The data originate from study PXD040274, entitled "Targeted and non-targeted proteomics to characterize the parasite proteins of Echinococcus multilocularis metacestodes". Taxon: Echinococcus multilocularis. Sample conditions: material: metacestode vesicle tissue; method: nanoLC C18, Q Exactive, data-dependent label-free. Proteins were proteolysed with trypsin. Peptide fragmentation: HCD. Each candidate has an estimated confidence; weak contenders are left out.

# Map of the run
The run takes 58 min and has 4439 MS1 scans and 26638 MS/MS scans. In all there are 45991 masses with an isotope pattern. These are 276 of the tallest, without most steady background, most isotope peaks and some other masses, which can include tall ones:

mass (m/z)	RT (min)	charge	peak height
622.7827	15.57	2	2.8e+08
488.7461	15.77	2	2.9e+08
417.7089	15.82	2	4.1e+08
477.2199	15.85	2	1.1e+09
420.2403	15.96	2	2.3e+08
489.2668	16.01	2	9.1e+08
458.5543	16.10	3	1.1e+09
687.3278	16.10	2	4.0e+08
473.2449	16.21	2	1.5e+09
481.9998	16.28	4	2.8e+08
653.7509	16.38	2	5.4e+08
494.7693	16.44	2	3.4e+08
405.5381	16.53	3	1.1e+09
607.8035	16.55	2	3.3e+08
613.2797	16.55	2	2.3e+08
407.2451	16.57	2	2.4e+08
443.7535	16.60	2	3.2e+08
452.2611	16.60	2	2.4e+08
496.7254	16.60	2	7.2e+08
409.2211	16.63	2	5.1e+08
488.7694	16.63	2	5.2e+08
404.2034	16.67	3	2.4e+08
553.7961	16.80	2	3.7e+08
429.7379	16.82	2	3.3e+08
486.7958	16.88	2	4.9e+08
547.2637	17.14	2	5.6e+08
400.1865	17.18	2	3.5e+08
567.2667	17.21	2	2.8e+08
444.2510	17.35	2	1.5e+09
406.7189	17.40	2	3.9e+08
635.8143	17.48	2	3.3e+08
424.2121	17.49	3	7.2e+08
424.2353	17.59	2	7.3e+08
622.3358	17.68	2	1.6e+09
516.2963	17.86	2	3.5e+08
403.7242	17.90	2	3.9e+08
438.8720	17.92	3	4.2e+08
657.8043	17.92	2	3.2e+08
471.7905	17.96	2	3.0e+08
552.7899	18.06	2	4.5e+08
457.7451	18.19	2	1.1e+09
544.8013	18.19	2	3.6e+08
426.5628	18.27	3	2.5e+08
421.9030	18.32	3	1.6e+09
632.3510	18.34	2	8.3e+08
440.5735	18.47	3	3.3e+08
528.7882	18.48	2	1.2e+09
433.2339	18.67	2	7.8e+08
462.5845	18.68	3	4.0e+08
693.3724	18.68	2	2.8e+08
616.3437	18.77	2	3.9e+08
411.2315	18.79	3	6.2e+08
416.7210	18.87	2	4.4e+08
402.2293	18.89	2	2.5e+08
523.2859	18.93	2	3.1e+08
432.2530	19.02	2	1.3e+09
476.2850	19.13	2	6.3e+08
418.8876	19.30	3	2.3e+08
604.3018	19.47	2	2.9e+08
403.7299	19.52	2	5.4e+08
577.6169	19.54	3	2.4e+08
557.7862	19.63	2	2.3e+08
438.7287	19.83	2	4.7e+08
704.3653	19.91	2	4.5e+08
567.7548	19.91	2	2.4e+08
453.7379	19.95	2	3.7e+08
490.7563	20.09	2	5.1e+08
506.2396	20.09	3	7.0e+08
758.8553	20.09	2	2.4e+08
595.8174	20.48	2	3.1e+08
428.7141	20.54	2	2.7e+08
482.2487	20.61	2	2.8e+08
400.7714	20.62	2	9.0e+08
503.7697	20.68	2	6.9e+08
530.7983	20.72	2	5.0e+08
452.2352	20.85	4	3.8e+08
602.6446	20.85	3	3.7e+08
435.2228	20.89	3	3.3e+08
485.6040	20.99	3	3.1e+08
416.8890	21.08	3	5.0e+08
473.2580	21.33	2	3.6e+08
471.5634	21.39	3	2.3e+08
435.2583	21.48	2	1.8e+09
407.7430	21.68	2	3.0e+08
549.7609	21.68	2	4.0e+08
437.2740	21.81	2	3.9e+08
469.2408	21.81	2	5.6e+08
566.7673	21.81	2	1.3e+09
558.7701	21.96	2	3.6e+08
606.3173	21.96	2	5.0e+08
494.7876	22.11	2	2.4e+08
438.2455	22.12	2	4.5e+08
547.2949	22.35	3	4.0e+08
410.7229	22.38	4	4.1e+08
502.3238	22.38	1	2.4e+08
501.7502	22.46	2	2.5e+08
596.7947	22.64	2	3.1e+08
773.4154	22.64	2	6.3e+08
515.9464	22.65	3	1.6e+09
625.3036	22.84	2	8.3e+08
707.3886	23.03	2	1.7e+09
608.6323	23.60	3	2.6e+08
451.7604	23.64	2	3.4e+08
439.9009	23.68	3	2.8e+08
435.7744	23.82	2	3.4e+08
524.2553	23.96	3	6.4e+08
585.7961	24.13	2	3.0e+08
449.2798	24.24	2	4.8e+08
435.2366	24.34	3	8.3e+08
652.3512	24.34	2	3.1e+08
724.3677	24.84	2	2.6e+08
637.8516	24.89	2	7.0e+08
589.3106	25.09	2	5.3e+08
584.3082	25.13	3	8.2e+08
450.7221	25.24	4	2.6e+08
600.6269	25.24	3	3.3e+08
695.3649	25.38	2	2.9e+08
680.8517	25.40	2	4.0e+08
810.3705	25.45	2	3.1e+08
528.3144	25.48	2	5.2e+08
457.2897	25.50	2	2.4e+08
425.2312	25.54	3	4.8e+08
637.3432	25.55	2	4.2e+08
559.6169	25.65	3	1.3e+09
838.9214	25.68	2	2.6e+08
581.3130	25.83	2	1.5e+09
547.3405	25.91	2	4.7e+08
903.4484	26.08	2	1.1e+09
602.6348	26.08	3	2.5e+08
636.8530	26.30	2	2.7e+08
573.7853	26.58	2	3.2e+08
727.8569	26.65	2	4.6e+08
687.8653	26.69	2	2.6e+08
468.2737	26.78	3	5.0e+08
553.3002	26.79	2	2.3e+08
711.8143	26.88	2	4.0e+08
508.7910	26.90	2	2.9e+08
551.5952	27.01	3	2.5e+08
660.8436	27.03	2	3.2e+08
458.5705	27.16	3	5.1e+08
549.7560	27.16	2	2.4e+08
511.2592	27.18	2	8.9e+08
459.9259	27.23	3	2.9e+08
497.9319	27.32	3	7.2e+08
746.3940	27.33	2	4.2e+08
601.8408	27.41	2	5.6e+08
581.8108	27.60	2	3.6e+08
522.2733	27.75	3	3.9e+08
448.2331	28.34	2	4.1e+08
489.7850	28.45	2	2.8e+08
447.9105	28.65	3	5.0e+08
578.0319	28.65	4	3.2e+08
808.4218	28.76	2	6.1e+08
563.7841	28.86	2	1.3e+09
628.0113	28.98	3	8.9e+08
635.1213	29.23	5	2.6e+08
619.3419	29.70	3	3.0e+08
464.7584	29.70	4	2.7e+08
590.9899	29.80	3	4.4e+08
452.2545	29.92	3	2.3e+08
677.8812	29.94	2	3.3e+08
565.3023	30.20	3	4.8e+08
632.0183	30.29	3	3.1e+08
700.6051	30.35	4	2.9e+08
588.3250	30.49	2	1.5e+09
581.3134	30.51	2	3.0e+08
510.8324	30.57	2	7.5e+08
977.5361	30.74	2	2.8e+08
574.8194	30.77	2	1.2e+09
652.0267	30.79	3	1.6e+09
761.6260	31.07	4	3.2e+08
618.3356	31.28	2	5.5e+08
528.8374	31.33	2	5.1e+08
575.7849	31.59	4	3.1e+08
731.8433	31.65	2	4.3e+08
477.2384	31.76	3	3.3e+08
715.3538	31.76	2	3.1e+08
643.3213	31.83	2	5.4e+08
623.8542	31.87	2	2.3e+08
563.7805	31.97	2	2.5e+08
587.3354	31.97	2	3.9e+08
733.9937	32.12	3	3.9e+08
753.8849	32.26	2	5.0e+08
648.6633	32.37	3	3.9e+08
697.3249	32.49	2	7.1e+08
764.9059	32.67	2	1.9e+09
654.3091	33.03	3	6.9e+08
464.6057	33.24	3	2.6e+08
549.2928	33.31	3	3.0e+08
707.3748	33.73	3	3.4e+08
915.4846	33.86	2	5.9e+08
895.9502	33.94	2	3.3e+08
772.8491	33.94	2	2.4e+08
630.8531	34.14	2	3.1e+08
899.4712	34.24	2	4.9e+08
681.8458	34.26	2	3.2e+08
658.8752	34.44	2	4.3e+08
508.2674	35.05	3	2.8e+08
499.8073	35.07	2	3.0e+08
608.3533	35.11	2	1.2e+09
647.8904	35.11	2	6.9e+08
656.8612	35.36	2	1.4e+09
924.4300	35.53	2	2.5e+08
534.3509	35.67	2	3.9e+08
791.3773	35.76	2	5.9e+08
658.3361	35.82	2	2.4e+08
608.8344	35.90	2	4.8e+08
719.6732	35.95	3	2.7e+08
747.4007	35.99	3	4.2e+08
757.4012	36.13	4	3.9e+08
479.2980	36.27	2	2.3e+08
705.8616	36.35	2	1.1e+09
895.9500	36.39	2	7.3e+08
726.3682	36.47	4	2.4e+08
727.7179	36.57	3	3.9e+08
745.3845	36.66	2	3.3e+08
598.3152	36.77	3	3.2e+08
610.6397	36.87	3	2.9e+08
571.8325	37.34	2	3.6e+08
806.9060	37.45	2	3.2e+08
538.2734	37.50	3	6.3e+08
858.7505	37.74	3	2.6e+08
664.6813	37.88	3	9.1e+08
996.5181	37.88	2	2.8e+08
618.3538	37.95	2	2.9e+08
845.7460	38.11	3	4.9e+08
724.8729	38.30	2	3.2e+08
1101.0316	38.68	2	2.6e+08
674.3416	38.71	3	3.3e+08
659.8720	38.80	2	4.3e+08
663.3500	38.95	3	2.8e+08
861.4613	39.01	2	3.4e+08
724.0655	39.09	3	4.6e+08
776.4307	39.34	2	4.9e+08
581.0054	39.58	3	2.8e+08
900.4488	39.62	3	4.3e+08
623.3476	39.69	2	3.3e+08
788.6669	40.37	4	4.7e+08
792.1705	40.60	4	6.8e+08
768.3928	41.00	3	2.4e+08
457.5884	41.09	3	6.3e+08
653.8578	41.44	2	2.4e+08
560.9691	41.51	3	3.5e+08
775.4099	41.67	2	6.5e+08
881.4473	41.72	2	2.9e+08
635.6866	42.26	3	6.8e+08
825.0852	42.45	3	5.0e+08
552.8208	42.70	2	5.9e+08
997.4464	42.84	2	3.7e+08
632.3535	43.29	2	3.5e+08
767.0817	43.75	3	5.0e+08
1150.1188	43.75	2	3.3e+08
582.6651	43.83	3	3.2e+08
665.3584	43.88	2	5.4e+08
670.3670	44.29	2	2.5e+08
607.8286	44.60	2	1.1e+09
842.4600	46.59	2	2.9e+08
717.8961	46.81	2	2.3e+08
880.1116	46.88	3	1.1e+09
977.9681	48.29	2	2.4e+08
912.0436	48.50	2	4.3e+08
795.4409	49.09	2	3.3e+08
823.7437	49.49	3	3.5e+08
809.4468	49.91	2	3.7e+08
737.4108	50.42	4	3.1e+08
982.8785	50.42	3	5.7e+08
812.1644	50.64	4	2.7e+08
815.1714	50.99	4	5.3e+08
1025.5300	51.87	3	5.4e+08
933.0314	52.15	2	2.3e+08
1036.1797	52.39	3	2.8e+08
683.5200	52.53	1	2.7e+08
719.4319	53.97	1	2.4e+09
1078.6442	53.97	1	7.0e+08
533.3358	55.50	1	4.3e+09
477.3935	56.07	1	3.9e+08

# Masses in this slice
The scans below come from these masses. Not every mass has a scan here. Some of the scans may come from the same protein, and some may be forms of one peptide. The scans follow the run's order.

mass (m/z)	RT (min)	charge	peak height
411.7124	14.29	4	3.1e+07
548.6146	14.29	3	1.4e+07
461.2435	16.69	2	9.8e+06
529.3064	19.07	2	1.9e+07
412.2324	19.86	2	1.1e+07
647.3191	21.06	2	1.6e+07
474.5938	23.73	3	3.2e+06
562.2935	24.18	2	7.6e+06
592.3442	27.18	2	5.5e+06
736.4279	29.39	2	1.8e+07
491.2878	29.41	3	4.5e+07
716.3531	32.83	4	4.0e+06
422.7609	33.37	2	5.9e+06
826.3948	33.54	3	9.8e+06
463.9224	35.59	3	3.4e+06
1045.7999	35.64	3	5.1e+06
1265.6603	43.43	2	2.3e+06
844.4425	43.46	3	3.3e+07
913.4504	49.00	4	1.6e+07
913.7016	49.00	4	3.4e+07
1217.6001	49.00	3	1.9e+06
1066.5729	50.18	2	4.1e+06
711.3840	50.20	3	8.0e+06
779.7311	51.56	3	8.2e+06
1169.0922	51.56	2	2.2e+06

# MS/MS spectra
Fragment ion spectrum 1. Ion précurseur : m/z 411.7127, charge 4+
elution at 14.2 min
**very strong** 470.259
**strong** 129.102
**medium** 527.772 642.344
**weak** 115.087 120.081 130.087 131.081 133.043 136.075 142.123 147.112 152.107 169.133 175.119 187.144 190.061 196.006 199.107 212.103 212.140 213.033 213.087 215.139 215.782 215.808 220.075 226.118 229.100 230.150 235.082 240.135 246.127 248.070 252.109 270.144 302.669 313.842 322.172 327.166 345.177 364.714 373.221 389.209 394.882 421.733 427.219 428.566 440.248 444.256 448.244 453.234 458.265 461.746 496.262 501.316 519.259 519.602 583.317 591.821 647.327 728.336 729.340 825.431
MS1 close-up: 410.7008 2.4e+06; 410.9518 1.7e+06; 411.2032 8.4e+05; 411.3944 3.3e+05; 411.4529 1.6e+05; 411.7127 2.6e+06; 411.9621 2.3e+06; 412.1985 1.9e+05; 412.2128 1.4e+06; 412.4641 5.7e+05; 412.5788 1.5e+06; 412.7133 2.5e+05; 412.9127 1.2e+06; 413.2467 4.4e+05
Annotated peaks:
mz,ion
175.119,y(1) +R
444.256,y(4) +PTA
364.714,y(6)²⁺ +QR
421.733,y(7)²⁺ +N
470.259,y(8)²⁺ +P
313.842,y(8)³⁺
527.772,y(9)²⁺ +D
591.821,y(10)²⁺ +K
394.882,y(10)³⁺
642.344,y(11)²⁺ +T
428.566,y(11)³⁺
519.602,y(13)³⁺ +C[Carbamidomethyl]L
248.070,b(2) +SC[Carbamidomethyl]
825.431,y(7)-NH3
461.746,y(8)-NH3²⁺
519.259,y(9)-NH3²⁺
220.075,a(2)
187.144,int LT-CO
199.107,int PT
212.103,int PN
212.140,int TK-H2O
213.087,int DP
215.139,int LT
230.150,int TK
270.144,int PTA
327.166,int TKD-H2O
345.177,int TKD
496.262,int PNQR
133.043,C(cam) immonium
Peptide matches:
#1 SC[Carbamidomethyl]LTKDPNQRPTAR	confident, 99%

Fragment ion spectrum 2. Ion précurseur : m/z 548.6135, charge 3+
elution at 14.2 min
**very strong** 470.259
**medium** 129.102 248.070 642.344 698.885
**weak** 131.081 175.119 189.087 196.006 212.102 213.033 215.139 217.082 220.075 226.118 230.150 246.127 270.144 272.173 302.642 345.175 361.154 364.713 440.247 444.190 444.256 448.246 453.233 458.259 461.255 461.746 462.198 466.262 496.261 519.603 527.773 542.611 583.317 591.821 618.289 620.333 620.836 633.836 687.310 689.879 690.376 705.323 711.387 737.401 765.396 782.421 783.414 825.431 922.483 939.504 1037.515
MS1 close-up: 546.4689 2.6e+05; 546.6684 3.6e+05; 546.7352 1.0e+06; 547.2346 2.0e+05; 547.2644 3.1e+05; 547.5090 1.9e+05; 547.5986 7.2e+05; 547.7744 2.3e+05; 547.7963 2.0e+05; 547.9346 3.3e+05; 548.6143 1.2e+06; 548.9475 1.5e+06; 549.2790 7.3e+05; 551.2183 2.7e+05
Same neutral mass as scan 1, at another charge and at about the same time. Recurring here: that scan's y(1), y(4), y(6)²⁺, y(8)²⁺, y(9)²⁺, y(10)²⁺, y(11)²⁺ and y(13)³⁺.
Annotated peaks:
mz,ion
175.119,y(1) +R
444.256,y(4) +PTA
364.713,y(6)²⁺ +QR
939.504,y(8) +PN
470.259,y(8)²⁺
527.773,y(9)²⁺ +D
591.821,y(10)²⁺ +K
642.344,y(11)²⁺ +T
698.885,y(12)²⁺ +L
466.262,y(12)³⁺
519.603,y(13)³⁺ +C[Carbamidomethyl]
248.070,b(2) +SC[Carbamidomethyl]
361.154,b(3) +L
462.198,b(4) +T
705.323,b(6) +KD
711.387,y(6)-NH3
825.431,y(7)-NH3
922.483,y(8)-NH3
461.255,y(8)-H2O²⁺
461.746,y(8)-NH3²⁺
1037.515,y(9)-NH3
633.836,y(11)-NH3²⁺
689.879,y(12)-H2O²⁺
690.376,y(12)-NH3²⁺
444.190,b(4)-H2O
687.310,b(6)-H2O
220.075,a(2)
542.611,parent-H2O³⁺
212.102,int PN
215.139,int LT
230.150,int TK
270.144,int PTA
345.175,int TKD
458.259,int LTKD
496.261,int PNQR
Peptide matches:
#1 SC[Carbamidomethyl]LTKDPNQRPTAR	confident, 99%

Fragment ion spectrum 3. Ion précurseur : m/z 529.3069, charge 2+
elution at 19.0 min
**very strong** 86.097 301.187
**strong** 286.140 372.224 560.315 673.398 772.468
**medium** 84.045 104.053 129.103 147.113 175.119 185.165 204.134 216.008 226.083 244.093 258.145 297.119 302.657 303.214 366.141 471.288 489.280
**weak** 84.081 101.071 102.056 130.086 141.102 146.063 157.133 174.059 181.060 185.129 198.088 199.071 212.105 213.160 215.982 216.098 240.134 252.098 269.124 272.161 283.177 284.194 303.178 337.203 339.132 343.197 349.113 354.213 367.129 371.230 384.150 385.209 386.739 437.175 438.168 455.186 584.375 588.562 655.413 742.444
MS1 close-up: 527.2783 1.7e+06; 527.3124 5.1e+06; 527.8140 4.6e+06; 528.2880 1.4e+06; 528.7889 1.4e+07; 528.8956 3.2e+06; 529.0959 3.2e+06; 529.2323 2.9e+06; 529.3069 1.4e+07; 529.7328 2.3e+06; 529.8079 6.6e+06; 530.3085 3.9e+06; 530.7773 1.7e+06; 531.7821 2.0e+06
Annotated peaks:
mz,ion
175.119,y(1) +R
303.214,y(2) +K
489.280,y(4) +GE
560.315,y(5) +A
673.398,y(6) +L
337.203,y(6)²⁺
772.468,y(7) +V
386.739,y(7)²⁺
286.140,b(3) +DGI
385.209,b(4) +V
258.145,a(3)
157.133,int LA-CO
185.129,int LA
185.165,int IV-CO
213.160,int IV
84.045,E-H2O immonium
84.081,K-NH3 immonium
86.097,L/I immonium
102.056,E immonium
Peptide matches:
#1 DGIVLAGEKR	probable, 90%
Looks chimeric with: ENASAIVAPGK, charge 2, m/z 528.79; its peaks: y(1) 147.113, y(2) 204.134, b(2) 244.093, y(3) 301.187, y(4) 372.224, y(6) 584.375, y(7) 655.413, y(8) 742.444

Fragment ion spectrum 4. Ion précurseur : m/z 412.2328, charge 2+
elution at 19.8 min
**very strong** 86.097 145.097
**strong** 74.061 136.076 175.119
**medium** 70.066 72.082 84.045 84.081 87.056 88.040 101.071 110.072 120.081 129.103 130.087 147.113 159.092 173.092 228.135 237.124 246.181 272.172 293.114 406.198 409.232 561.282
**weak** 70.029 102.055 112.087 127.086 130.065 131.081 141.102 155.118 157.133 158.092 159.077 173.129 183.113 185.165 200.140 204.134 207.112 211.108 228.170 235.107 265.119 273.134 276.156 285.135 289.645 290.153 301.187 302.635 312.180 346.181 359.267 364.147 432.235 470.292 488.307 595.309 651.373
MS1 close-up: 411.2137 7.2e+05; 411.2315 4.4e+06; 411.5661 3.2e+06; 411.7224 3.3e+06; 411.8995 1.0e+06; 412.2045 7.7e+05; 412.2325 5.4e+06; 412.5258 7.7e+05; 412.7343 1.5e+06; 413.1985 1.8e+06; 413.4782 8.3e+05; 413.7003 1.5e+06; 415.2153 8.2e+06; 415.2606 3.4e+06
Annotated peaks:
mz,ion
147.113,y(1) +K
246.181,y(2) +V
359.267,y(3) +I
488.307,y(4) +E
651.373,y(5) +Y
173.092,b(2) +TA
129.103,y(1)-H2O
130.087,y(1)-NH3
228.170,y(2)-H2O
74.061,a(1)
145.097,a(2)
207.112,int AY-CO
235.107,int AY
265.119,int YE-CO
293.114,int YE
406.198,int YEI
72.082,V immonium
84.045,E-H2O immonium
84.081,K-NH3 immonium
86.097,L/I immonium
102.055,E immonium
136.076,Y immonium
Peptide matches:
#1 TAYEIVK	confident, 99%

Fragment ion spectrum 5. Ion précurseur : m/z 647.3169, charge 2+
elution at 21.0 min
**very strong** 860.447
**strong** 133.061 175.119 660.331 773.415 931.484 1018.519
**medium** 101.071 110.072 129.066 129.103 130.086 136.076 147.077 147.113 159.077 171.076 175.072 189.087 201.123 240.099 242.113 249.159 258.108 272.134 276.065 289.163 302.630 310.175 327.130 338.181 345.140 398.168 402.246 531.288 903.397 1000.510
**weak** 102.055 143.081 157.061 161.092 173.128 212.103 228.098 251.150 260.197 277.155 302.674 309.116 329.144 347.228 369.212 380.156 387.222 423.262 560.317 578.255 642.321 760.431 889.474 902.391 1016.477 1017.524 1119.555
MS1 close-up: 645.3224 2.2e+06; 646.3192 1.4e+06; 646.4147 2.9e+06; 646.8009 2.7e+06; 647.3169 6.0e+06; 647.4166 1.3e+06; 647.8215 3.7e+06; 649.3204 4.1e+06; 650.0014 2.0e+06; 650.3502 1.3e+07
Annotated peaks:
mz,ion
175.119,y(1) +R
289.163,y(2) +N
402.246,y(3) +I
531.288,y(4) +E
660.331,y(5) +E
773.415,y(6) +L
860.447,y(7) +S
931.484,y(8) +A
1018.519,y(9) +S
1119.555,y(10) +T
175.072,b(2) +SS
272.134,y(2)-NH3
642.321,y(5)-H2O
1000.510,y(9)-H2O
157.061,b(2)-H2O
258.108,b(3)-H2O
345.140,b(4)-H2O
147.077,a(2)
159.077,int SA
161.092,int ST-CO
171.076,int ST-H2O
173.128,int SL-CO
189.087,int ST
201.123,int SL
102.055,E immonium
Peptide matches:
#1 SSTSASLEEINR	confident, 99%

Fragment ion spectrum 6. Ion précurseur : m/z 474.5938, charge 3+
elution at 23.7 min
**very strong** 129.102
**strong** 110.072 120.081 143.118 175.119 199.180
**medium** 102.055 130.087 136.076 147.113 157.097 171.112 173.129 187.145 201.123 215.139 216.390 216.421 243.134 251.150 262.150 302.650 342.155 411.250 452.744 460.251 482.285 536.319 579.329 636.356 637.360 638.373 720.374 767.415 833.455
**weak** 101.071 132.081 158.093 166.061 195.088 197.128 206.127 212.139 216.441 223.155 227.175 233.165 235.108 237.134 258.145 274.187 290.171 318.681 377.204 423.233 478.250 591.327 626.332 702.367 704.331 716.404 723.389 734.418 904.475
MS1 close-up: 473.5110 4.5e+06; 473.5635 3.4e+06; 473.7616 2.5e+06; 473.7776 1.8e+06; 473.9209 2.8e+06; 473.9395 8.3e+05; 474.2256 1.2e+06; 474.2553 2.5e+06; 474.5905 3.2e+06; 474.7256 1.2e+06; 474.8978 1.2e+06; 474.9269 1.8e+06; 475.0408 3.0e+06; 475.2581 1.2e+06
Annotated peaks:
mz,ion
175.119,y(1) +R
411.250,y(3) +VH
206.127,y(3)²⁺
638.373,y(6) +GGL
767.415,y(7) +E
904.475,y(8) +H
452.744,y(8)²⁺
626.332,y(11)²⁺ +AYI
171.112,b(2) +GL
158.093,y(1)-NH3
143.118,a(2)
102.055,E immonium
110.072,H immonium
136.076,Y immonium
Peptide matches:
#1 GLAYIHEGGLVHR	confident, 98%

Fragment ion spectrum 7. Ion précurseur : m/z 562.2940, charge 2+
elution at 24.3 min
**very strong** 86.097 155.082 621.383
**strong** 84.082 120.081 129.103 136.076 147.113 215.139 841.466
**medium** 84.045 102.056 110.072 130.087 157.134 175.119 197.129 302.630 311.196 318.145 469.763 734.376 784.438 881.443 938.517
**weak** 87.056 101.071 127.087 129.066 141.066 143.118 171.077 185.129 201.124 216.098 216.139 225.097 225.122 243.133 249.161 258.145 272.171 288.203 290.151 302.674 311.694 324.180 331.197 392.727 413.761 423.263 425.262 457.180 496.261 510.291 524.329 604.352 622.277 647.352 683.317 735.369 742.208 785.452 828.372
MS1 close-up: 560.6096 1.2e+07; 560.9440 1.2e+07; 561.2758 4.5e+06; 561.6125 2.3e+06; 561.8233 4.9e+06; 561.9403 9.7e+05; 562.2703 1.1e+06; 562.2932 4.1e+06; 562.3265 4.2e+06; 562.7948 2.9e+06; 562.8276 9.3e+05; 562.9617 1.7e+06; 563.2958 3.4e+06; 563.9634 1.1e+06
Annotated peaks:
mz,ion
147.113,y(1) +K
423.263,y(3) +YI
510.291,y(4) +S
647.352,y(5) +H
324.180,y(5)²⁺
734.376,y(6) +S
881.443,y(7) +F
243.133,b(2) +EL
129.103,y(1)-H2O
130.087,y(1)-NH3
225.122,b(2)-H2O
683.317,b(6)-H2O
102.056,a(1)
215.139,a(2)
84.045,E-H2O immonium
84.082,K-NH3 immonium
86.097,L/I immonium
110.072,H immonium
120.081,F immonium
136.076,Y immonium
Peptide matches:
#1 ELFSHSYIK	confident, 99%
Looks chimeric with: LAPGYPVHLR, charge 2, m/z 561.82; its peaks: y(1) 175.119, b(2) 185.129, y(2) 288.203, y(3) 425.262, y(4) 524.329, y(5) 621.383, y(7) 841.466, y(8) 938.517

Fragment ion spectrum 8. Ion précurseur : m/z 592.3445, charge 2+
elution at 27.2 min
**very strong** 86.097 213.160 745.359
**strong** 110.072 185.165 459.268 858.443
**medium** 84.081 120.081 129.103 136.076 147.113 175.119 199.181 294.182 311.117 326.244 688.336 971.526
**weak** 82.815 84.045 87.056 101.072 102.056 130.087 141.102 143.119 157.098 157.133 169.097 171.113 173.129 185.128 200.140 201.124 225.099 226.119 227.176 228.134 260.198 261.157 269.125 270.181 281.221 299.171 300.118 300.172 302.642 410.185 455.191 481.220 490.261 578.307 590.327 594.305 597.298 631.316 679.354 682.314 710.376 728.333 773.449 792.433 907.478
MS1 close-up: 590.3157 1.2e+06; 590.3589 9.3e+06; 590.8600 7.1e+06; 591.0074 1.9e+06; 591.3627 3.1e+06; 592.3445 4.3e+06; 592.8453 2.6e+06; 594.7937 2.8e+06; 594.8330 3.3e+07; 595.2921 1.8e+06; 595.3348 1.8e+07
Annotated peaks:
mz,ion
175.119,y(1) +R
459.268,y(5)
631.316,y(7) +GD
688.336,y(8) +G
745.359,y(9) +G
858.443,y(10) +I
971.526,y(11) +I
213.160,b(2) +VL
326.244,b(3) +I
728.333,y(9)-NH3
185.165,a(2)
129.103,int GV-CO
143.119,int IG-CO
157.098,int GV
171.113,int IG
199.181,int LI-CO
227.176,int LI
228.134,int IGG
86.097,L/I immonium
Peptide matches:
#1 VLIIGGGDGGVAR	confident, 99%

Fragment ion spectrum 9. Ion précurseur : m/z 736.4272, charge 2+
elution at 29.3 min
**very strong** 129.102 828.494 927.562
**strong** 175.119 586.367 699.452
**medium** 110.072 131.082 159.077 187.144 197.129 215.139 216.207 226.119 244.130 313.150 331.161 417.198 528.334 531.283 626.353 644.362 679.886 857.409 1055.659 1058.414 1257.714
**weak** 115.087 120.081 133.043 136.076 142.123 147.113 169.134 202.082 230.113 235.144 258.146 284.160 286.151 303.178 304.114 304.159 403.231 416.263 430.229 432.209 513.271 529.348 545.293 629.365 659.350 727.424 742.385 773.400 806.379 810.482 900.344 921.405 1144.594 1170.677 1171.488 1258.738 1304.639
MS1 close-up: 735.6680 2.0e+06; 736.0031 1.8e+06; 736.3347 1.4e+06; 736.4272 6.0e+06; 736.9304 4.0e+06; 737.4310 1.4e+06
Annotated peaks:
mz,ion
175.119,y(1) +R
303.178,y(2) +Q
416.263,y(3) +L
529.348,y(4) +L
586.367,y(5) +G
699.452,y(6) +I
828.494,y(7) +E
927.562,y(8) +V
1055.659,y(9) +K
528.334,y(9)²⁺
1170.677,y(10) +D
1257.714,y(11) +S
629.365,y(11)²⁺
679.886,y(12)²⁺ +T
215.139,b(2) +LT
417.198,b(4) +SD
545.293,b(5) +K
644.362,b(6) +V
773.400,b(7) +E
286.151,y(2)-NH3
810.482,y(7)-H2O
197.129,b(2)-H2O
284.160,b(3)-H2O
626.353,b(6)-H2O
187.144,a(2)
727.424,parent-H2O²⁺
244.130,int DK
304.114,int TSD
313.150,int SDK-H2O
331.161,int SDK
430.229,int SDKV
432.209,int TSDK
Peptide matches:
#1 LTSDKVEIGLLQR	confident, 99%

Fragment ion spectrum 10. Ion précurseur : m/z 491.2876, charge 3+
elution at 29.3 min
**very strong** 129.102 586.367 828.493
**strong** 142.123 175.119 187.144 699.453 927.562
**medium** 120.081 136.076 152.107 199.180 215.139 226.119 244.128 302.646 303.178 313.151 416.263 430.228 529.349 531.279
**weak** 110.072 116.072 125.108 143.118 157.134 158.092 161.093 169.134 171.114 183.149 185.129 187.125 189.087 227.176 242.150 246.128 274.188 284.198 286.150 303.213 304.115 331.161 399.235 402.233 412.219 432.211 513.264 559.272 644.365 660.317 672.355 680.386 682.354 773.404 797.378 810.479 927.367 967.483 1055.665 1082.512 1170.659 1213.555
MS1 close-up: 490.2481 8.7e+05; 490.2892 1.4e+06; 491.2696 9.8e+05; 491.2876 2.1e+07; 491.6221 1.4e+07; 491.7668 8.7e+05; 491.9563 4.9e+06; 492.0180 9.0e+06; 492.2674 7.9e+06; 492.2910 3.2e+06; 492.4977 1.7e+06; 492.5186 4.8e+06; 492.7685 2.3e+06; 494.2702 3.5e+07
Same neutral mass as scan 9, in a different charge state and at about the same time. The peaks in common include that scan's y(2), y(3), y(4), y(5), y(6), y(7), y(8) and y(9).
Annotated peaks:
mz,ion
175.119,y(1) +R
303.178,y(2) +Q
416.263,y(3) +L
529.349,y(4) +L
586.367,y(5) +G
699.453,y(6) +I
828.493,y(7) +E
927.562,y(8) +V
1055.665,y(9) +K
215.139,b(2) +LT
644.365,b(6)
773.404,b(7) +E
158.092,y(1)-NH3
286.150,y(2)-NH3
399.235,y(3)-NH3
810.479,y(7)-H2O
187.144,a(2)
143.118,int IG-CO
161.093,int TS-CO
171.114,int IG
189.087,int TS
242.150,int LQ
244.128,int DK
284.198,int IGL
304.115,int TSD
313.151,int SDK-H2O
331.161,int SDK
430.228,int SDKV
432.211,int TSDK
Peptide matches:
#1 LTSDKVEIGLLQR	confident, 99%
Looks chimeric with: LIIAVNKMDAVDYSEKR, charge 4, m/z 492.02; its peaks: b(2) 227.176, y(2) 303.213, y(5) 682.354, y(6) 797.378, y(8) 967.483, y(9) 1082.512, y(10) 1213.555

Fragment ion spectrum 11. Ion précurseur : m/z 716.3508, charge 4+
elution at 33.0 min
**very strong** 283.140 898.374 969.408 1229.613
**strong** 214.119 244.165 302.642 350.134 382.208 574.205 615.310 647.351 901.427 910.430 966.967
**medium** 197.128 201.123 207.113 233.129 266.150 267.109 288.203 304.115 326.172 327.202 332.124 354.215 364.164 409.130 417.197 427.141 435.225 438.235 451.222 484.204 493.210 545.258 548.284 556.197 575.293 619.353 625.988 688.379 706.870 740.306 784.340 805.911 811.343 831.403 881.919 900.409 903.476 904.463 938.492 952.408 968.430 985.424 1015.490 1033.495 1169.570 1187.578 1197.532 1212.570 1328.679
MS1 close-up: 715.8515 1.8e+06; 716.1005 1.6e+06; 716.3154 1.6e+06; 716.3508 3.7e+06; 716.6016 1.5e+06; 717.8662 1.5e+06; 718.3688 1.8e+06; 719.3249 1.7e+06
Annotated peaks:
mz,ion
438.235,y(4)
575.293,y(5) +H
688.379,y(6) +L
904.463,y(8) +SE
1033.495,y(9) +E
1229.613,y(11) +PV
615.310,y(11)²⁺
1328.679,y(12) +V
805.911,y(15)²⁺ +PGQ
938.492,y(18)²⁺ +PPA
625.988,y(18)³⁺
267.109,b(2) +EH
427.141,b(3) +C[Carbamidomethyl]
574.205,b(4) +F
784.340,b(6) +PL
898.374,b(7) +N
985.424,b(8) +S
493.210,b(8)²⁺
201.123,y(2)-NH3
1015.490,y(9)-H2O
1212.570,y(11)-NH3
409.130,b(3)-H2O
556.197,b(4)-H2O
484.204,b(8)-H2O²⁺
266.150,int PPA
283.140,int PGQ
326.172,int PVE
382.208,int PGQV
548.284,int PPAPGQ
Peptide matches:
#1 EHC[Carbamidomethyl]FPLNSPPAPGQVPVESELHGYAK at M+2	confident, 99%

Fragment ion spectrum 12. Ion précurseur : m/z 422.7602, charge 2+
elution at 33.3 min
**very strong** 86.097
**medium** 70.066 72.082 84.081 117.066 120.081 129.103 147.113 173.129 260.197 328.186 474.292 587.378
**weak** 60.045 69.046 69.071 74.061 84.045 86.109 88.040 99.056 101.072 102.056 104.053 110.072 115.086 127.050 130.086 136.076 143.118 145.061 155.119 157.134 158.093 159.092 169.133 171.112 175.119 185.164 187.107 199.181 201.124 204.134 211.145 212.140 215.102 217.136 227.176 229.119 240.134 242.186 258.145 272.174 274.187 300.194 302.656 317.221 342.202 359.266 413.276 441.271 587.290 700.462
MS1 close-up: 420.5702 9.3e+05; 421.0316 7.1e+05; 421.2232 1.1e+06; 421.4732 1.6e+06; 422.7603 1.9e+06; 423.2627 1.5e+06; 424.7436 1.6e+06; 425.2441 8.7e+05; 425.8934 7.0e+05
Annotated peaks:
mz,ion
147.113,y(1) +K
260.197,y(2) +I
359.266,y(3) +V
474.292,y(4) +D
587.378,y(5) +L
700.462,y(6) +L
145.061,b(2) +GS
258.145,b(3) +L
129.103,y(1)-H2O
130.086,y(1)-NH3
242.186,y(2)-H2O
127.050,b(2)-H2O
240.134,b(3)-H2O
117.066,a(2)
173.129,int SL-CO
187.107,int DV-CO
199.181,int LL-CO
201.124,int SL
215.102,int DV
227.176,int LL
229.119,int LD
328.186,int LDV
342.202,int LLD
441.271,int LLDV
60.045,S immonium
72.082,V immonium
84.081,K-NH3 immonium
86.097,L/I immonium
88.040,D immonium
Peptide matches:
#1 GSLLDVIK	confident, 99%

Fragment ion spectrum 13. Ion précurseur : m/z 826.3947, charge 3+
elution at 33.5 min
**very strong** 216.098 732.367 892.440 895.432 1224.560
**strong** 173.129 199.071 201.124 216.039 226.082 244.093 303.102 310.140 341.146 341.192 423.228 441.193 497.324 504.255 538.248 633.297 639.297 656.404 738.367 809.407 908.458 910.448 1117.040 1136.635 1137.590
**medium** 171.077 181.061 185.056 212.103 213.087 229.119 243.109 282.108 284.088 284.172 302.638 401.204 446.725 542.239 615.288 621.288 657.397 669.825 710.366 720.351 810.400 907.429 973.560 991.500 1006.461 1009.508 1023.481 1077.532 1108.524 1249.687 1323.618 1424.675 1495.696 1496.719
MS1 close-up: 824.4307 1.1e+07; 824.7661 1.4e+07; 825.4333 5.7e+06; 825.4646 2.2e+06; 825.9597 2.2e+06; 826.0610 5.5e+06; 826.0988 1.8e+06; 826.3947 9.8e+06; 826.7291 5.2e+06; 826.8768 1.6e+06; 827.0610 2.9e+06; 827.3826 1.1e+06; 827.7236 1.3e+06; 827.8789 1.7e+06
Annotated peaks:
mz,ion
284.172,y(2) +HK
341.192,y(3) +G
504.255,y(4) +Y
633.297,y(5) +E
732.367,y(6) +V
895.432,y(7) +Y
1023.481,y(8) +Q
1224.560,y(10) +SN
1323.618,y(11) +V
1424.675,y(12) +T
1495.696,y(13) +A
1117.040,y(20)²⁺
244.093,b(2) +NE
341.146,b(3) +P
615.288,y(5)-H2O
1006.461,y(8)-NH3
1108.524,y(20)-NH3²⁺
226.082,b(2)-H2O
216.098,a(2)
310.140,int PPD
538.248,int PPDID
639.297,int PPDIDT
Peptide matches:
#1 NEPPDIDTVATVSNQYVEYGHK at M+1	confident, 99%

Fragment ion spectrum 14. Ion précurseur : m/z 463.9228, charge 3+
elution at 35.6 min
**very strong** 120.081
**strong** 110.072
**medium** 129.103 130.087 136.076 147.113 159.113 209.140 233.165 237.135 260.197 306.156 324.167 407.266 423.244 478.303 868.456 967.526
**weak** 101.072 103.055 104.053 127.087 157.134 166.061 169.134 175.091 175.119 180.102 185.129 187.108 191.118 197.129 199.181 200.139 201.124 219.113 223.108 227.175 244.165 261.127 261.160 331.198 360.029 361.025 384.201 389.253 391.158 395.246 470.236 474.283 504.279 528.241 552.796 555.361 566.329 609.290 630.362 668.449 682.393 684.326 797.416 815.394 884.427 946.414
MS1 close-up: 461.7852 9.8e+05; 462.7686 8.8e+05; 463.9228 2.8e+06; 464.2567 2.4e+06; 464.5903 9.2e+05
Annotated peaks:
mz,ion
147.113,y(1) +K
260.197,y(2) +L
407.266,y(3) +F
478.303,y(4) +A
682.393,y(6) +GF
797.416,y(7) +D
868.456,y(8) +A
967.526,y(9) +V
552.796,y(10)²⁺ +H
187.108,b(2) +VS
129.103,y(1)-H2O
130.087,y(1)-NH3
389.253,y(3)-H2O
159.113,a(2)
191.118,int FA-CO
209.140,int VH-CO
219.113,int FA
233.165,int FL-CO
237.135,int VH
261.160,int FL
306.156,int SVH-H2O
324.167,int SVH
391.158,int ADGF
110.072,H immonium
120.081,F immonium
Peptide matches:
#1 VSVHVADGFAFLK	confident, 99%

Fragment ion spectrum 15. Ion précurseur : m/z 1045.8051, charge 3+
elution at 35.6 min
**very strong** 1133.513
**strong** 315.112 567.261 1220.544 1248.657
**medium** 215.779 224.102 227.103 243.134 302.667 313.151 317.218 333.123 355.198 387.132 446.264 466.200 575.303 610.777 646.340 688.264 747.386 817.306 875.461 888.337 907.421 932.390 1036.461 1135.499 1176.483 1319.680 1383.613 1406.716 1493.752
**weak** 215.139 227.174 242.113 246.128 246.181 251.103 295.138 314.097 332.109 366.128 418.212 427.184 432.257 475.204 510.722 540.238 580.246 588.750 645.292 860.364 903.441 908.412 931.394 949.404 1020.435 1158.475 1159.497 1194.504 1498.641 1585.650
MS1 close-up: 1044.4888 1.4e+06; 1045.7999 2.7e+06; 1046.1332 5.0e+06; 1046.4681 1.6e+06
Annotated peaks:
mz,ion
246.181,y(2) +VK
317.218,y(3) +A
446.264,y(4) +E
575.303,y(5) +E
646.340,y(6) +A
747.386,y(7) +T
907.421,y(8) +C[Carbamidomethyl]
1036.461,y(9) +E
1133.513,y(10) +P
567.261,y(10)²⁺
1220.544,y(11) +S
610.777,y(11)²⁺
1383.613,y(12) +Y
1498.641,y(13) +D
333.123,b(3) +ATC[Carbamidomethyl]
949.404,b(10)
1020.435,b(11) +A
1194.504,b(13) +SS
315.112,b(3)-H2O
860.364,b(9)-H2O
931.394,b(10)-H2O
1176.483,b(13)-H2O
215.139,int LE-CO
227.103,int PE
227.174,int IL
243.134,int LE
251.103,int YS
314.097,int ESD-H2O
332.109,int ESD
366.128,int SDY
387.132,int PEC[Carbamidomethyl]
688.264,int PEC[Carbamidomethyl]TAE
932.390,b(10)-H2O iso1
Peptide matches:
#1 ATC[Carbamidomethyl]IGSNSSAASSILESDYSPEC[Carbamidomethyl]TAEEAVK at M+1	probable, 90%

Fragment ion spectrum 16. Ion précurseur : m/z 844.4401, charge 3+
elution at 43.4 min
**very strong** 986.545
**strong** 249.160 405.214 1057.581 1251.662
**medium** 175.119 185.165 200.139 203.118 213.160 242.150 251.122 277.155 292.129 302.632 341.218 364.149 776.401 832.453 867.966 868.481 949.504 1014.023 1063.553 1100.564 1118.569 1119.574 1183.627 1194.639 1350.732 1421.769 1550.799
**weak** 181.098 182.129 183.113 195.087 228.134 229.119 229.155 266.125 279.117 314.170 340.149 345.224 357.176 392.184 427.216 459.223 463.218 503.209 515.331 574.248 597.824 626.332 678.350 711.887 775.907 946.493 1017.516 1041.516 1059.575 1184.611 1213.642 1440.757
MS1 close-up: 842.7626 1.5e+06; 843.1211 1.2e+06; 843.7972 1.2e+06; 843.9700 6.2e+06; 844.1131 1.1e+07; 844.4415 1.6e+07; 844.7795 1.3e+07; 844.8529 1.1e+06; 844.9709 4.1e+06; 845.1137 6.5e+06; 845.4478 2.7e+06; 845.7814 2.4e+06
Annotated peaks:
mz,ion
175.119,y(1) +R
345.224,y(3) +VA
515.331,y(5) +GI
986.545,y(9)
1057.581,y(10) +A
1194.639,y(11) +H
597.824,y(11)²⁺
1251.662,y(12) +G
626.332,y(12)²⁺
1350.732,y(13) +V
1421.769,y(14) +A
1550.799,y(15) +E
775.907,y(15)²⁺
832.453,y(16)²⁺ +I
867.966,y(17)²⁺ +A
949.504,y(18)²⁺ +Y
1014.023,y(19)²⁺ +E
1063.553,y(20)²⁺ +V
277.155,b(2) +LY
405.214,b(3) +Q
249.160,a(2)
185.165,int IV-CO
195.087,int GH
200.139,int QV-CO
213.160,int IV
228.134,int QV
229.119,int VE
266.125,int GHA
292.129,int YQ
314.170,int AIE
341.218,int GIVA
357.176,int QVE
364.149,int EYA
392.184,int VEY
463.218,int VEYA
Peptide matches:
#1 LYQVEYAIEAVGHAPTC[Carbamidomethyl]LGIVAR at M+1	confident, 99%

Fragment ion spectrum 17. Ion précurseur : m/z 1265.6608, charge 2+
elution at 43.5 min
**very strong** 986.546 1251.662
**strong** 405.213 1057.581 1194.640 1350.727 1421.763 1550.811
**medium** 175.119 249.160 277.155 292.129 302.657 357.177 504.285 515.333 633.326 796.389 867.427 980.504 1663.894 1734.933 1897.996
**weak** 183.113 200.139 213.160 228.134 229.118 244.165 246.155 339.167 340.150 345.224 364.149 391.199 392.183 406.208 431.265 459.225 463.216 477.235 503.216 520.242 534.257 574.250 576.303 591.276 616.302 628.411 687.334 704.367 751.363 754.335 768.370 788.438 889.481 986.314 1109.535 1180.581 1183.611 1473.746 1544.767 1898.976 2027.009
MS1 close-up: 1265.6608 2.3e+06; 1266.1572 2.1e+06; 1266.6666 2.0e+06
Annotated peaks:
mz,ion
175.119,y(1) +R
246.155,y(2) +A
345.224,y(3) +V
515.333,y(5) +GI
628.411,y(6) +L
788.438,y(7) +C[Carbamidomethyl]
889.481,y(8) +T
986.546,y(9) +P
1057.581,y(10) +A
1194.640,y(11) +H
1251.662,y(12) +G
1350.727,y(13) +V
1421.763,y(14) +A
1550.811,y(15) +E
1663.894,y(16) +I
1734.933,y(17) +A
1897.996,y(18) +Y
2027.009,y(19) +E
277.155,b(2) +LY
405.213,b(3) +Q
504.285,b(4) +V
633.326,b(5) +E
796.389,b(6) +Y
867.427,b(7) +A
980.504,b(8) +I
1109.535,b(9) +E
1180.581,b(10) +A
1473.746,b(13) +VGH
1544.767,b(14) +A
616.302,b(5)-NH3
249.160,a(2)
200.139,int QV-CO
213.160,int IV
228.134,int QV
229.118,int VE
292.129,int YQ
339.167,int QVE-H2O
357.177,int QVE
364.149,int EYA
391.199,int YQV
392.183,int VEY
463.216,int VEYA
477.235,int EYAI
520.242,int YQVE
Peptide matches:
#1 LYQVEYAIEAVGHAPTC[Carbamidomethyl]LGIVAR	confident, 99%

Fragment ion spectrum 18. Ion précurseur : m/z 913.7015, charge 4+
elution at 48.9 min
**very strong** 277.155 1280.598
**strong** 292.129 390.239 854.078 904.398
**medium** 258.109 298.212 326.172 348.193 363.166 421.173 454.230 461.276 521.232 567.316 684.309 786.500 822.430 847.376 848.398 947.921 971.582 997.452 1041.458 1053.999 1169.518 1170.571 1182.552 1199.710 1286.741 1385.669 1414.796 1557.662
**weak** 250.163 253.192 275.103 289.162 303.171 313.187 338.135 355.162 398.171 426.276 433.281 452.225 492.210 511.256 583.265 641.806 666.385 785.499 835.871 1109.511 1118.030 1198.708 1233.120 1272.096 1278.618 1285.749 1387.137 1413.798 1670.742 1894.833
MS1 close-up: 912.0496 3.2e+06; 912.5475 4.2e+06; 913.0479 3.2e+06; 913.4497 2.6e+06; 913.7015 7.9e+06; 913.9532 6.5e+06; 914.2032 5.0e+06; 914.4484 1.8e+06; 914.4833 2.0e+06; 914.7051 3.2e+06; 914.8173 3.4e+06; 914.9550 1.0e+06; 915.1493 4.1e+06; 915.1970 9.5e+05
Annotated peaks:
mz,ion
289.162,y(3) +GGR
452.225,y(4) +Y
583.265,y(5) +M
684.309,y(6) +T
847.376,y(7) +Y
904.398,y(8) +G
1041.458,y(9) +H
521.232,y(9)²⁺
1169.518,y(10) +Q
641.806,y(11)²⁺ +I
1557.662,y(13) +C[Carbamidomethyl]D
1670.742,y(14) +I
835.871,y(14)²⁺
1894.833,y(16) +SH
947.921,y(16)²⁺
997.452,y(17)²⁺ +V
1053.999,y(18)²⁺ +L
1118.030,y(19)²⁺ +Q
1182.552,y(20)²⁺ +E
1280.598,y(22)²⁺ +PV
854.078,y(22)³⁺
1385.669,y(24)²⁺ +PI
277.155,b(2) +YL
390.239,b(3) +L
461.276,b(4) +A
1109.511,y(19)-NH3²⁺
1272.096,y(22)-NH3²⁺
1233.120,b(21)-NH3²⁺
433.281,a(4)
258.109,int QE
292.129,int YQ
298.212,int LLA
326.172,int PVE
348.193,int LAY
355.162,int QEP
363.166,int AYQ
421.173,int YQE
454.230,int PVEQ
492.210,int AYQE
567.316,int PVEQL
666.385,int PVEQLV
Peptide matches:
#1 YLLAYQEPIPVEQLVSHIC[Carbamidomethyl]DIQHGYTMYGGR at M+1	confident, 98%

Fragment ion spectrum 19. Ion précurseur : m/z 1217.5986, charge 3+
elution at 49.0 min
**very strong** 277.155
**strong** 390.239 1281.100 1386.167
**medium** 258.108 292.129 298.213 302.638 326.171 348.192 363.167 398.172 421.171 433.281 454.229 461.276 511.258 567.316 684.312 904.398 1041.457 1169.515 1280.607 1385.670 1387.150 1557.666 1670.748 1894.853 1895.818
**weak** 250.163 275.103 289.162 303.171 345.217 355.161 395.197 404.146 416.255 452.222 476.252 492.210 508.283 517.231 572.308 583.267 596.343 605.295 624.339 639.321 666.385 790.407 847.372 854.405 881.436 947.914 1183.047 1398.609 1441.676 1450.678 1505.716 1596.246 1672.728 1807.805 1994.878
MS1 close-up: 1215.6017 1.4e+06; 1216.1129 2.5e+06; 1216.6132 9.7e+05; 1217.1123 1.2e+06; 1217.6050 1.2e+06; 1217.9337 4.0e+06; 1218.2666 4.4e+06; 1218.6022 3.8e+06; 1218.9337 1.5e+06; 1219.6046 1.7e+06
Annotated peaks:
mz,ion
289.162,y(3) +GGR
452.222,y(4) +Y
583.267,y(5) +M
684.312,y(6) +T
847.372,y(7) +Y
904.398,y(8) +G
1041.457,y(9) +H
1169.515,y(10) +Q
1557.666,y(13) +C[Carbamidomethyl]DI
1670.748,y(14) +I
1807.805,y(15) +H
1894.853,y(16) +S
947.914,y(16)²⁺
1280.607,y(22)²⁺
1385.670,y(24)²⁺ +PI
277.155,b(2) +YL
390.239,b(3) +L
461.276,b(4) +A
624.339,b(5) +Y
881.436,b(7) +QE
1441.676,y(25)-NH3²⁺
1505.716,y(26)-NH3²⁺
433.281,a(4)
596.343,a(5)
258.108,int QE
292.129,int YQ
298.213,int LLA
326.171,int PVE
348.192,int LAY
355.161,int QEP
363.167,int AYQ
421.171,int YQE
454.229,int PVEQ
476.252,int LAYQ
492.210,int AYQE
567.316,int PVEQL
666.385,int PVEQLV
1281.100,y(22)²⁺ iso1
1386.167,y(24)²⁺ iso1
Peptide matches:
#1 YLLAYQEPIPVEQLVSHIC[Carbamidomethyl]DIQHGYTMYGGR	confident, 99%

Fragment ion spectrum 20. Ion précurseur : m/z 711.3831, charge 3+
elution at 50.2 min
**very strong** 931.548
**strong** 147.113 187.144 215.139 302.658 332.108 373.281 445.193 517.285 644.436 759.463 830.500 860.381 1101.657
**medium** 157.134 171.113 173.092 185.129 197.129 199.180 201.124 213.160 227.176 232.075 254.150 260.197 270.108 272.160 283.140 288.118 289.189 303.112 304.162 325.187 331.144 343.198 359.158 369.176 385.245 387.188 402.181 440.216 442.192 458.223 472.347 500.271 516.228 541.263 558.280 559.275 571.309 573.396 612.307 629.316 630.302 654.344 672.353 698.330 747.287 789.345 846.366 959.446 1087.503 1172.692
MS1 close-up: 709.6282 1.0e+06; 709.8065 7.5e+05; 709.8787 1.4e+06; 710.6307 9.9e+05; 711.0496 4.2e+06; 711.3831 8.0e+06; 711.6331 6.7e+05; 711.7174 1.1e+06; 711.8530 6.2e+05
Annotated peaks:
mz,ion
147.113,y(1) +K
260.197,y(2) +I
373.281,y(3) +L
187.144,y(3)²⁺
472.347,y(4) +V
573.396,y(5) +T
644.436,y(6) +A
759.463,y(7) +D
830.500,y(8) +A
931.548,y(9) +T
1101.657,y(11) +GI
1172.692,y(12) +A
215.139,b(2) +IT
445.193,b(4) +DD
558.280,b(5) +I
629.316,b(6) +A
789.345,b(7) +C[Carbamidomethyl]
860.381,b(8) +A
959.446,b(9) +V
1087.503,b(11) +AG
197.129,b(2)-H2O
157.134,int IA-CO
171.113,int AV
173.092,int TA
185.129,int IA
199.180,int LI-CO
201.124,int TV
213.160,int VL
227.176,int LI
232.075,int AC[Carbamidomethyl]
254.150,int GIT-H2O
270.108,int TAD-H2O
272.160,int GIT
288.118,int TAD
303.112,int AC[Carbamidomethyl]A
331.144,int C[Carbamidomethyl]AV
332.108,int TDD
343.198,int AGIT
359.158,int TADA
385.245,int ATVL
387.188,int DATV
402.181,int AC[Carbamidomethyl]AV
Peptide matches:
#1 ITDDIAC[Carbamidomethyl]AVAGITADATVLIK at M+1	confident, 99%

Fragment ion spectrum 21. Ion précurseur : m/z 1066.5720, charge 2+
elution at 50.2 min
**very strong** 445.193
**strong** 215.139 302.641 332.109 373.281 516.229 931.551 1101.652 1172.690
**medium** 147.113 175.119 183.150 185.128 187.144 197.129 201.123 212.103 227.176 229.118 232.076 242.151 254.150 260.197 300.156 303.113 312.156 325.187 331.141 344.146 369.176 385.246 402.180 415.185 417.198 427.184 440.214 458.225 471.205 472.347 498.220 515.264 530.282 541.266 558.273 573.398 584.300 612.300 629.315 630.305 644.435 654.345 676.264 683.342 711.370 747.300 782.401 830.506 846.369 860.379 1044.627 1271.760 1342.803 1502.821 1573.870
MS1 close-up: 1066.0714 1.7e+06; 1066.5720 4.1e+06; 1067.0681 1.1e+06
Annotated peaks:
mz,ion
147.113,y(1) +K
260.197,y(2) +I
373.281,y(3) +L
472.347,y(4) +V
573.398,y(5) +T
644.435,y(6) +A
830.506,y(8) +AD
931.551,y(9) +T
1044.627,y(10) +I
1101.652,y(11) +G
1172.690,y(12) +A
1271.760,y(13) +V
1342.803,y(14) +A
1502.821,y(15) +C[Carbamidomethyl]
1573.870,y(16) +A
215.139,b(2) +IT
445.193,b(4) +DD
558.273,b(5) +I
629.315,b(6) +A
860.379,b(8) +C[Carbamidomethyl]A
197.129,b(2)-H2O
312.156,b(3)-H2O
427.184,b(4)-H2O
187.144,a(2)
417.198,a(4)
530.282,a(5)
185.128,int IA
201.123,int TV
227.176,int LI
229.118,int DI
232.076,int AC[Carbamidomethyl]
242.151,int AVA
300.156,int DIA
303.113,int AC[Carbamidomethyl]A
331.141,int C[Carbamidomethyl]AV
332.109,int TDD
344.146,int DDI
385.246,int ATVL
402.180,int AC[Carbamidomethyl]AV
415.185,int DDIA
Peptide matches:
#1 ITDDIAC[Carbamidomethyl]AVAGITADATVLIK at M+1	confident, 99%

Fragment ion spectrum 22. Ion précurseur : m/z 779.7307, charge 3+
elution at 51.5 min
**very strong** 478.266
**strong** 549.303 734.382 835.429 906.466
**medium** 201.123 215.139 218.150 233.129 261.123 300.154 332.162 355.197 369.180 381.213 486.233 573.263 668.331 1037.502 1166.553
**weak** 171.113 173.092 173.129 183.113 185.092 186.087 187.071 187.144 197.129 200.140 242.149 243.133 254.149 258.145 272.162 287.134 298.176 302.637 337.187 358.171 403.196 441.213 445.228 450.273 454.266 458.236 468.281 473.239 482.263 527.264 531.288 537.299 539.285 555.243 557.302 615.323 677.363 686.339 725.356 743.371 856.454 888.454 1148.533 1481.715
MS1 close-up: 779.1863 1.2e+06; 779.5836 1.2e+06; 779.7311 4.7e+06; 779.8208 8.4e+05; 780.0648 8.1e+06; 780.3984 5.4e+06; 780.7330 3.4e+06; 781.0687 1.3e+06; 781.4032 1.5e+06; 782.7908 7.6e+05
Annotated peaks:
mz,ion
218.150,y(2) +AK
381.213,y(3) +Y
478.266,y(4) +P
549.303,y(5) +A
677.363,y(6) +Q
734.382,y(7) +G
835.429,y(8) +T
906.466,y(9) +A
1037.502,y(10) +M
1166.553,y(11) +E
1481.715,y(14) +TTI
187.071,b(2) +AD
300.154,b(3) +I
486.233,b(4) +W
573.263,b(5) +S
743.371,b(7) +IG
856.454,b(8) +I
200.140,y(2)-H2O
201.123,y(2)-NH3
888.454,y(9)-H2O
445.228,y(9)-NH3²⁺
1148.533,y(11)-H2O
725.356,b(7)-H2O
272.162,a(3)
458.236,a(4)
171.113,int IG
173.092,int AT
186.087,int GQ
187.144,int IT-CO
197.129,int IT-H2O
215.139,int IT
233.129,int PY-CO
243.133,int IE
258.145,int SIG
261.123,int PY
287.134,int TGQ
332.162,int APY
358.171,int ATGQ
403.196,int APYA
Peptide matches:
#1 ADIWSIGITTIEMATGQAPYAK	confident, 99%

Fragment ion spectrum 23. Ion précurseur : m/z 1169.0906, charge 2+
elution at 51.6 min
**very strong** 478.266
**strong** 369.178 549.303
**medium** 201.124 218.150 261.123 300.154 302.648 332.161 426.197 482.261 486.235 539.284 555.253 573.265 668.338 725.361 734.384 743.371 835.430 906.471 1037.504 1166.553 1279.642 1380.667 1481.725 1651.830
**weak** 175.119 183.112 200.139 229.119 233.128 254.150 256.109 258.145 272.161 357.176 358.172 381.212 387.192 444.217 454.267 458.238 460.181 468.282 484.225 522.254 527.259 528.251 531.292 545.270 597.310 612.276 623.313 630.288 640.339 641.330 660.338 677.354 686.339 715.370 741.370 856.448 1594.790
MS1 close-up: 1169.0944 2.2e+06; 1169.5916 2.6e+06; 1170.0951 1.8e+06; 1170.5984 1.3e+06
Same neutral mass as scan 22, in a different charge state and at about the same time. Recurring here: that scan's y(5), y(6), y(7), y(8), y(9), y(10), y(11) and y(14).
Annotated peaks:
mz,ion
218.150,y(2) +AK
381.212,y(3) +Y
478.266,y(4) +P
549.303,y(5) +A
677.354,y(6) +Q
734.384,y(7) +G
835.430,y(8) +T
906.471,y(9) +A
1037.504,y(10) +M
1166.553,y(11) +E
1279.642,y(12) +I
1380.667,y(13) +T
1481.725,y(14) +T
741.370,y(14)²⁺
1594.790,y(15) +I
1651.830,y(16) +G
300.154,b(3) +ADI
486.235,b(4) +W
573.265,b(5) +S
686.339,b(6) +I
743.371,b(7) +G
856.448,b(8) +I
200.139,y(2)-H2O
201.124,y(2)-NH3
660.338,y(6)-NH3
555.253,b(5)-H2O
668.338,b(6)-H2O
725.361,b(7)-H2O
272.161,a(3)
458.238,a(4)
545.270,a(5)
229.119,int DI
233.128,int PY-CO
258.145,int SIG
261.123,int PY
332.161,int APY
358.172,int ATGQ
Peptide matches:
#1 ADIWSIGITTIEMATGQAPYAK	confident, 99%

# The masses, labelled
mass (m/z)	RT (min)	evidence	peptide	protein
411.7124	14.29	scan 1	SC[Carbamidomethyl]LTKDPNQRPTAR	non-specific serine/threonine protein kinase (A0A068YIA4)
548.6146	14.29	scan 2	SC[Carbamidomethyl]LTKDPNQRPTAR	non-specific serine/threonine protein kinase (A0A068YIA4)
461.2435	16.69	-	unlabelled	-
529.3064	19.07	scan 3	DGIVLAGEKR	Proteasome subunit alpha type (A0A068YCM8)
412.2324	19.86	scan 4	TAYEIVK	non-specific serine/threonine protein kinase (A0A068YIA4)
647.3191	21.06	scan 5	SSTSASLEEINR	non-specific serine/threonine protein kinase (A0A068YIA4)
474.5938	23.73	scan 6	GLAYIHEGGLVHR	non-specific serine/threonine protein kinase (A0A068YIA4)
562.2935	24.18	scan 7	ELFSHSYIK	non-specific serine/threonine protein kinase (A0A068YIA4)
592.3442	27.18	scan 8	VLIIGGGDGGVAR	Spermidine synthase (A0A068Y3A0)
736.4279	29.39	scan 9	LTSDKVEIGLLQR	Proteasome subunit alpha type (A0A068YCM8)
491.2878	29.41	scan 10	LTSDKVEIGLLQR	Proteasome subunit alpha type (A0A068YCM8)
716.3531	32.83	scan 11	EHC[Carbamidomethyl]FPLNSPPAPGQVPVESELHGYAK at M+2	non-specific serine/threonine protein kinase (A0A068YIA4)
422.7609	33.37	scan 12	GSLLDVIK	non-specific serine/threonine protein kinase (A0A068YIA4)
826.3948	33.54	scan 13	NEPPDIDTVATVSNQYVEYGHK at M+1	non-specific serine/threonine protein kinase (A0A068YIA4)
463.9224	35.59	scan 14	VSVHVADGFAFLK	Spermidine synthase (A0A068Y3A0)
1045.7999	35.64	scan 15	ATC[Carbamidomethyl]IGSNSSAASSILESDYSPEC[Carbamidomethyl]TAEEAVK at M+1	Proteasome subunit alpha type (A0A068YCM8)
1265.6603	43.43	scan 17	LYQVEYAIEAVGHAPTC[Carbamidomethyl]LGIVAR	Proteasome subunit alpha type (A0A068YCM8)
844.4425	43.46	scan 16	LYQVEYAIEAVGHAPTC[Carbamidomethyl]LGIVAR at M+1	Proteasome subunit alpha type (A0A068YCM8)
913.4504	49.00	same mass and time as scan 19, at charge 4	YLLAYQEPIPVEQLVSHIC[Carbamidomethyl]DIQHGYTMYGGR	Proteasome subunit alpha type (A0A068YCM8)
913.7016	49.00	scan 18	YLLAYQEPIPVEQLVSHIC[Carbamidomethyl]DIQHGYTMYGGR at M+1	Proteasome subunit alpha type (A0A068YCM8)
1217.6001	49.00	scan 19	YLLAYQEPIPVEQLVSHIC[Carbamidomethyl]DIQHGYTMYGGR	Proteasome subunit alpha type (A0A068YCM8)
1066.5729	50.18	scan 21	ITDDIAC[Carbamidomethyl]AVAGITADATVLIK at M+1	Proteasome subunit alpha type (A0A068YCM8)
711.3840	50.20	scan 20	ITDDIAC[Carbamidomethyl]AVAGITADATVLIK at M+1	Proteasome subunit alpha type (A0A068YCM8)
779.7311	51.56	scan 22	ADIWSIGITTIEMATGQAPYAK	non-specific serine/threonine protein kinase (A0A068YIA4)
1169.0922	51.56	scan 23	ADIWSIGITTIEMATGQAPYAK	non-specific serine/threonine protein kinase (A0A068YIA4)

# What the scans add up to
- Scans 1, 2, 4, 5, 6, 7, 11, 12, 13, 22 and 23: 9 peptides of non-specific serine/threonine protein kinase (EmuJ_000971600, A0A068YIA4). These scans cover residues 23-29, 61-72, 108-115, 143-155, 221-242, 255-276, 283-305 and 525-550 of its 606 residues.
- Scans 3, 9, 10, 15, 16, 17, 18, 19, 20 and 21: 6 peptides of Proteasome subunit alpha type (EmuJ_000864950, A0A068YCM8). These scans cover residues 18-50, 68-88, 97-127, 161-190 and 205-217 of its 264 residues.
- Scans 8 and 14: 2 peptides of Spermidine synthase (EmuJ_000485300, A0A068Y3A0). These scans cover residues 85-97 and 137-149 of its 289 residues.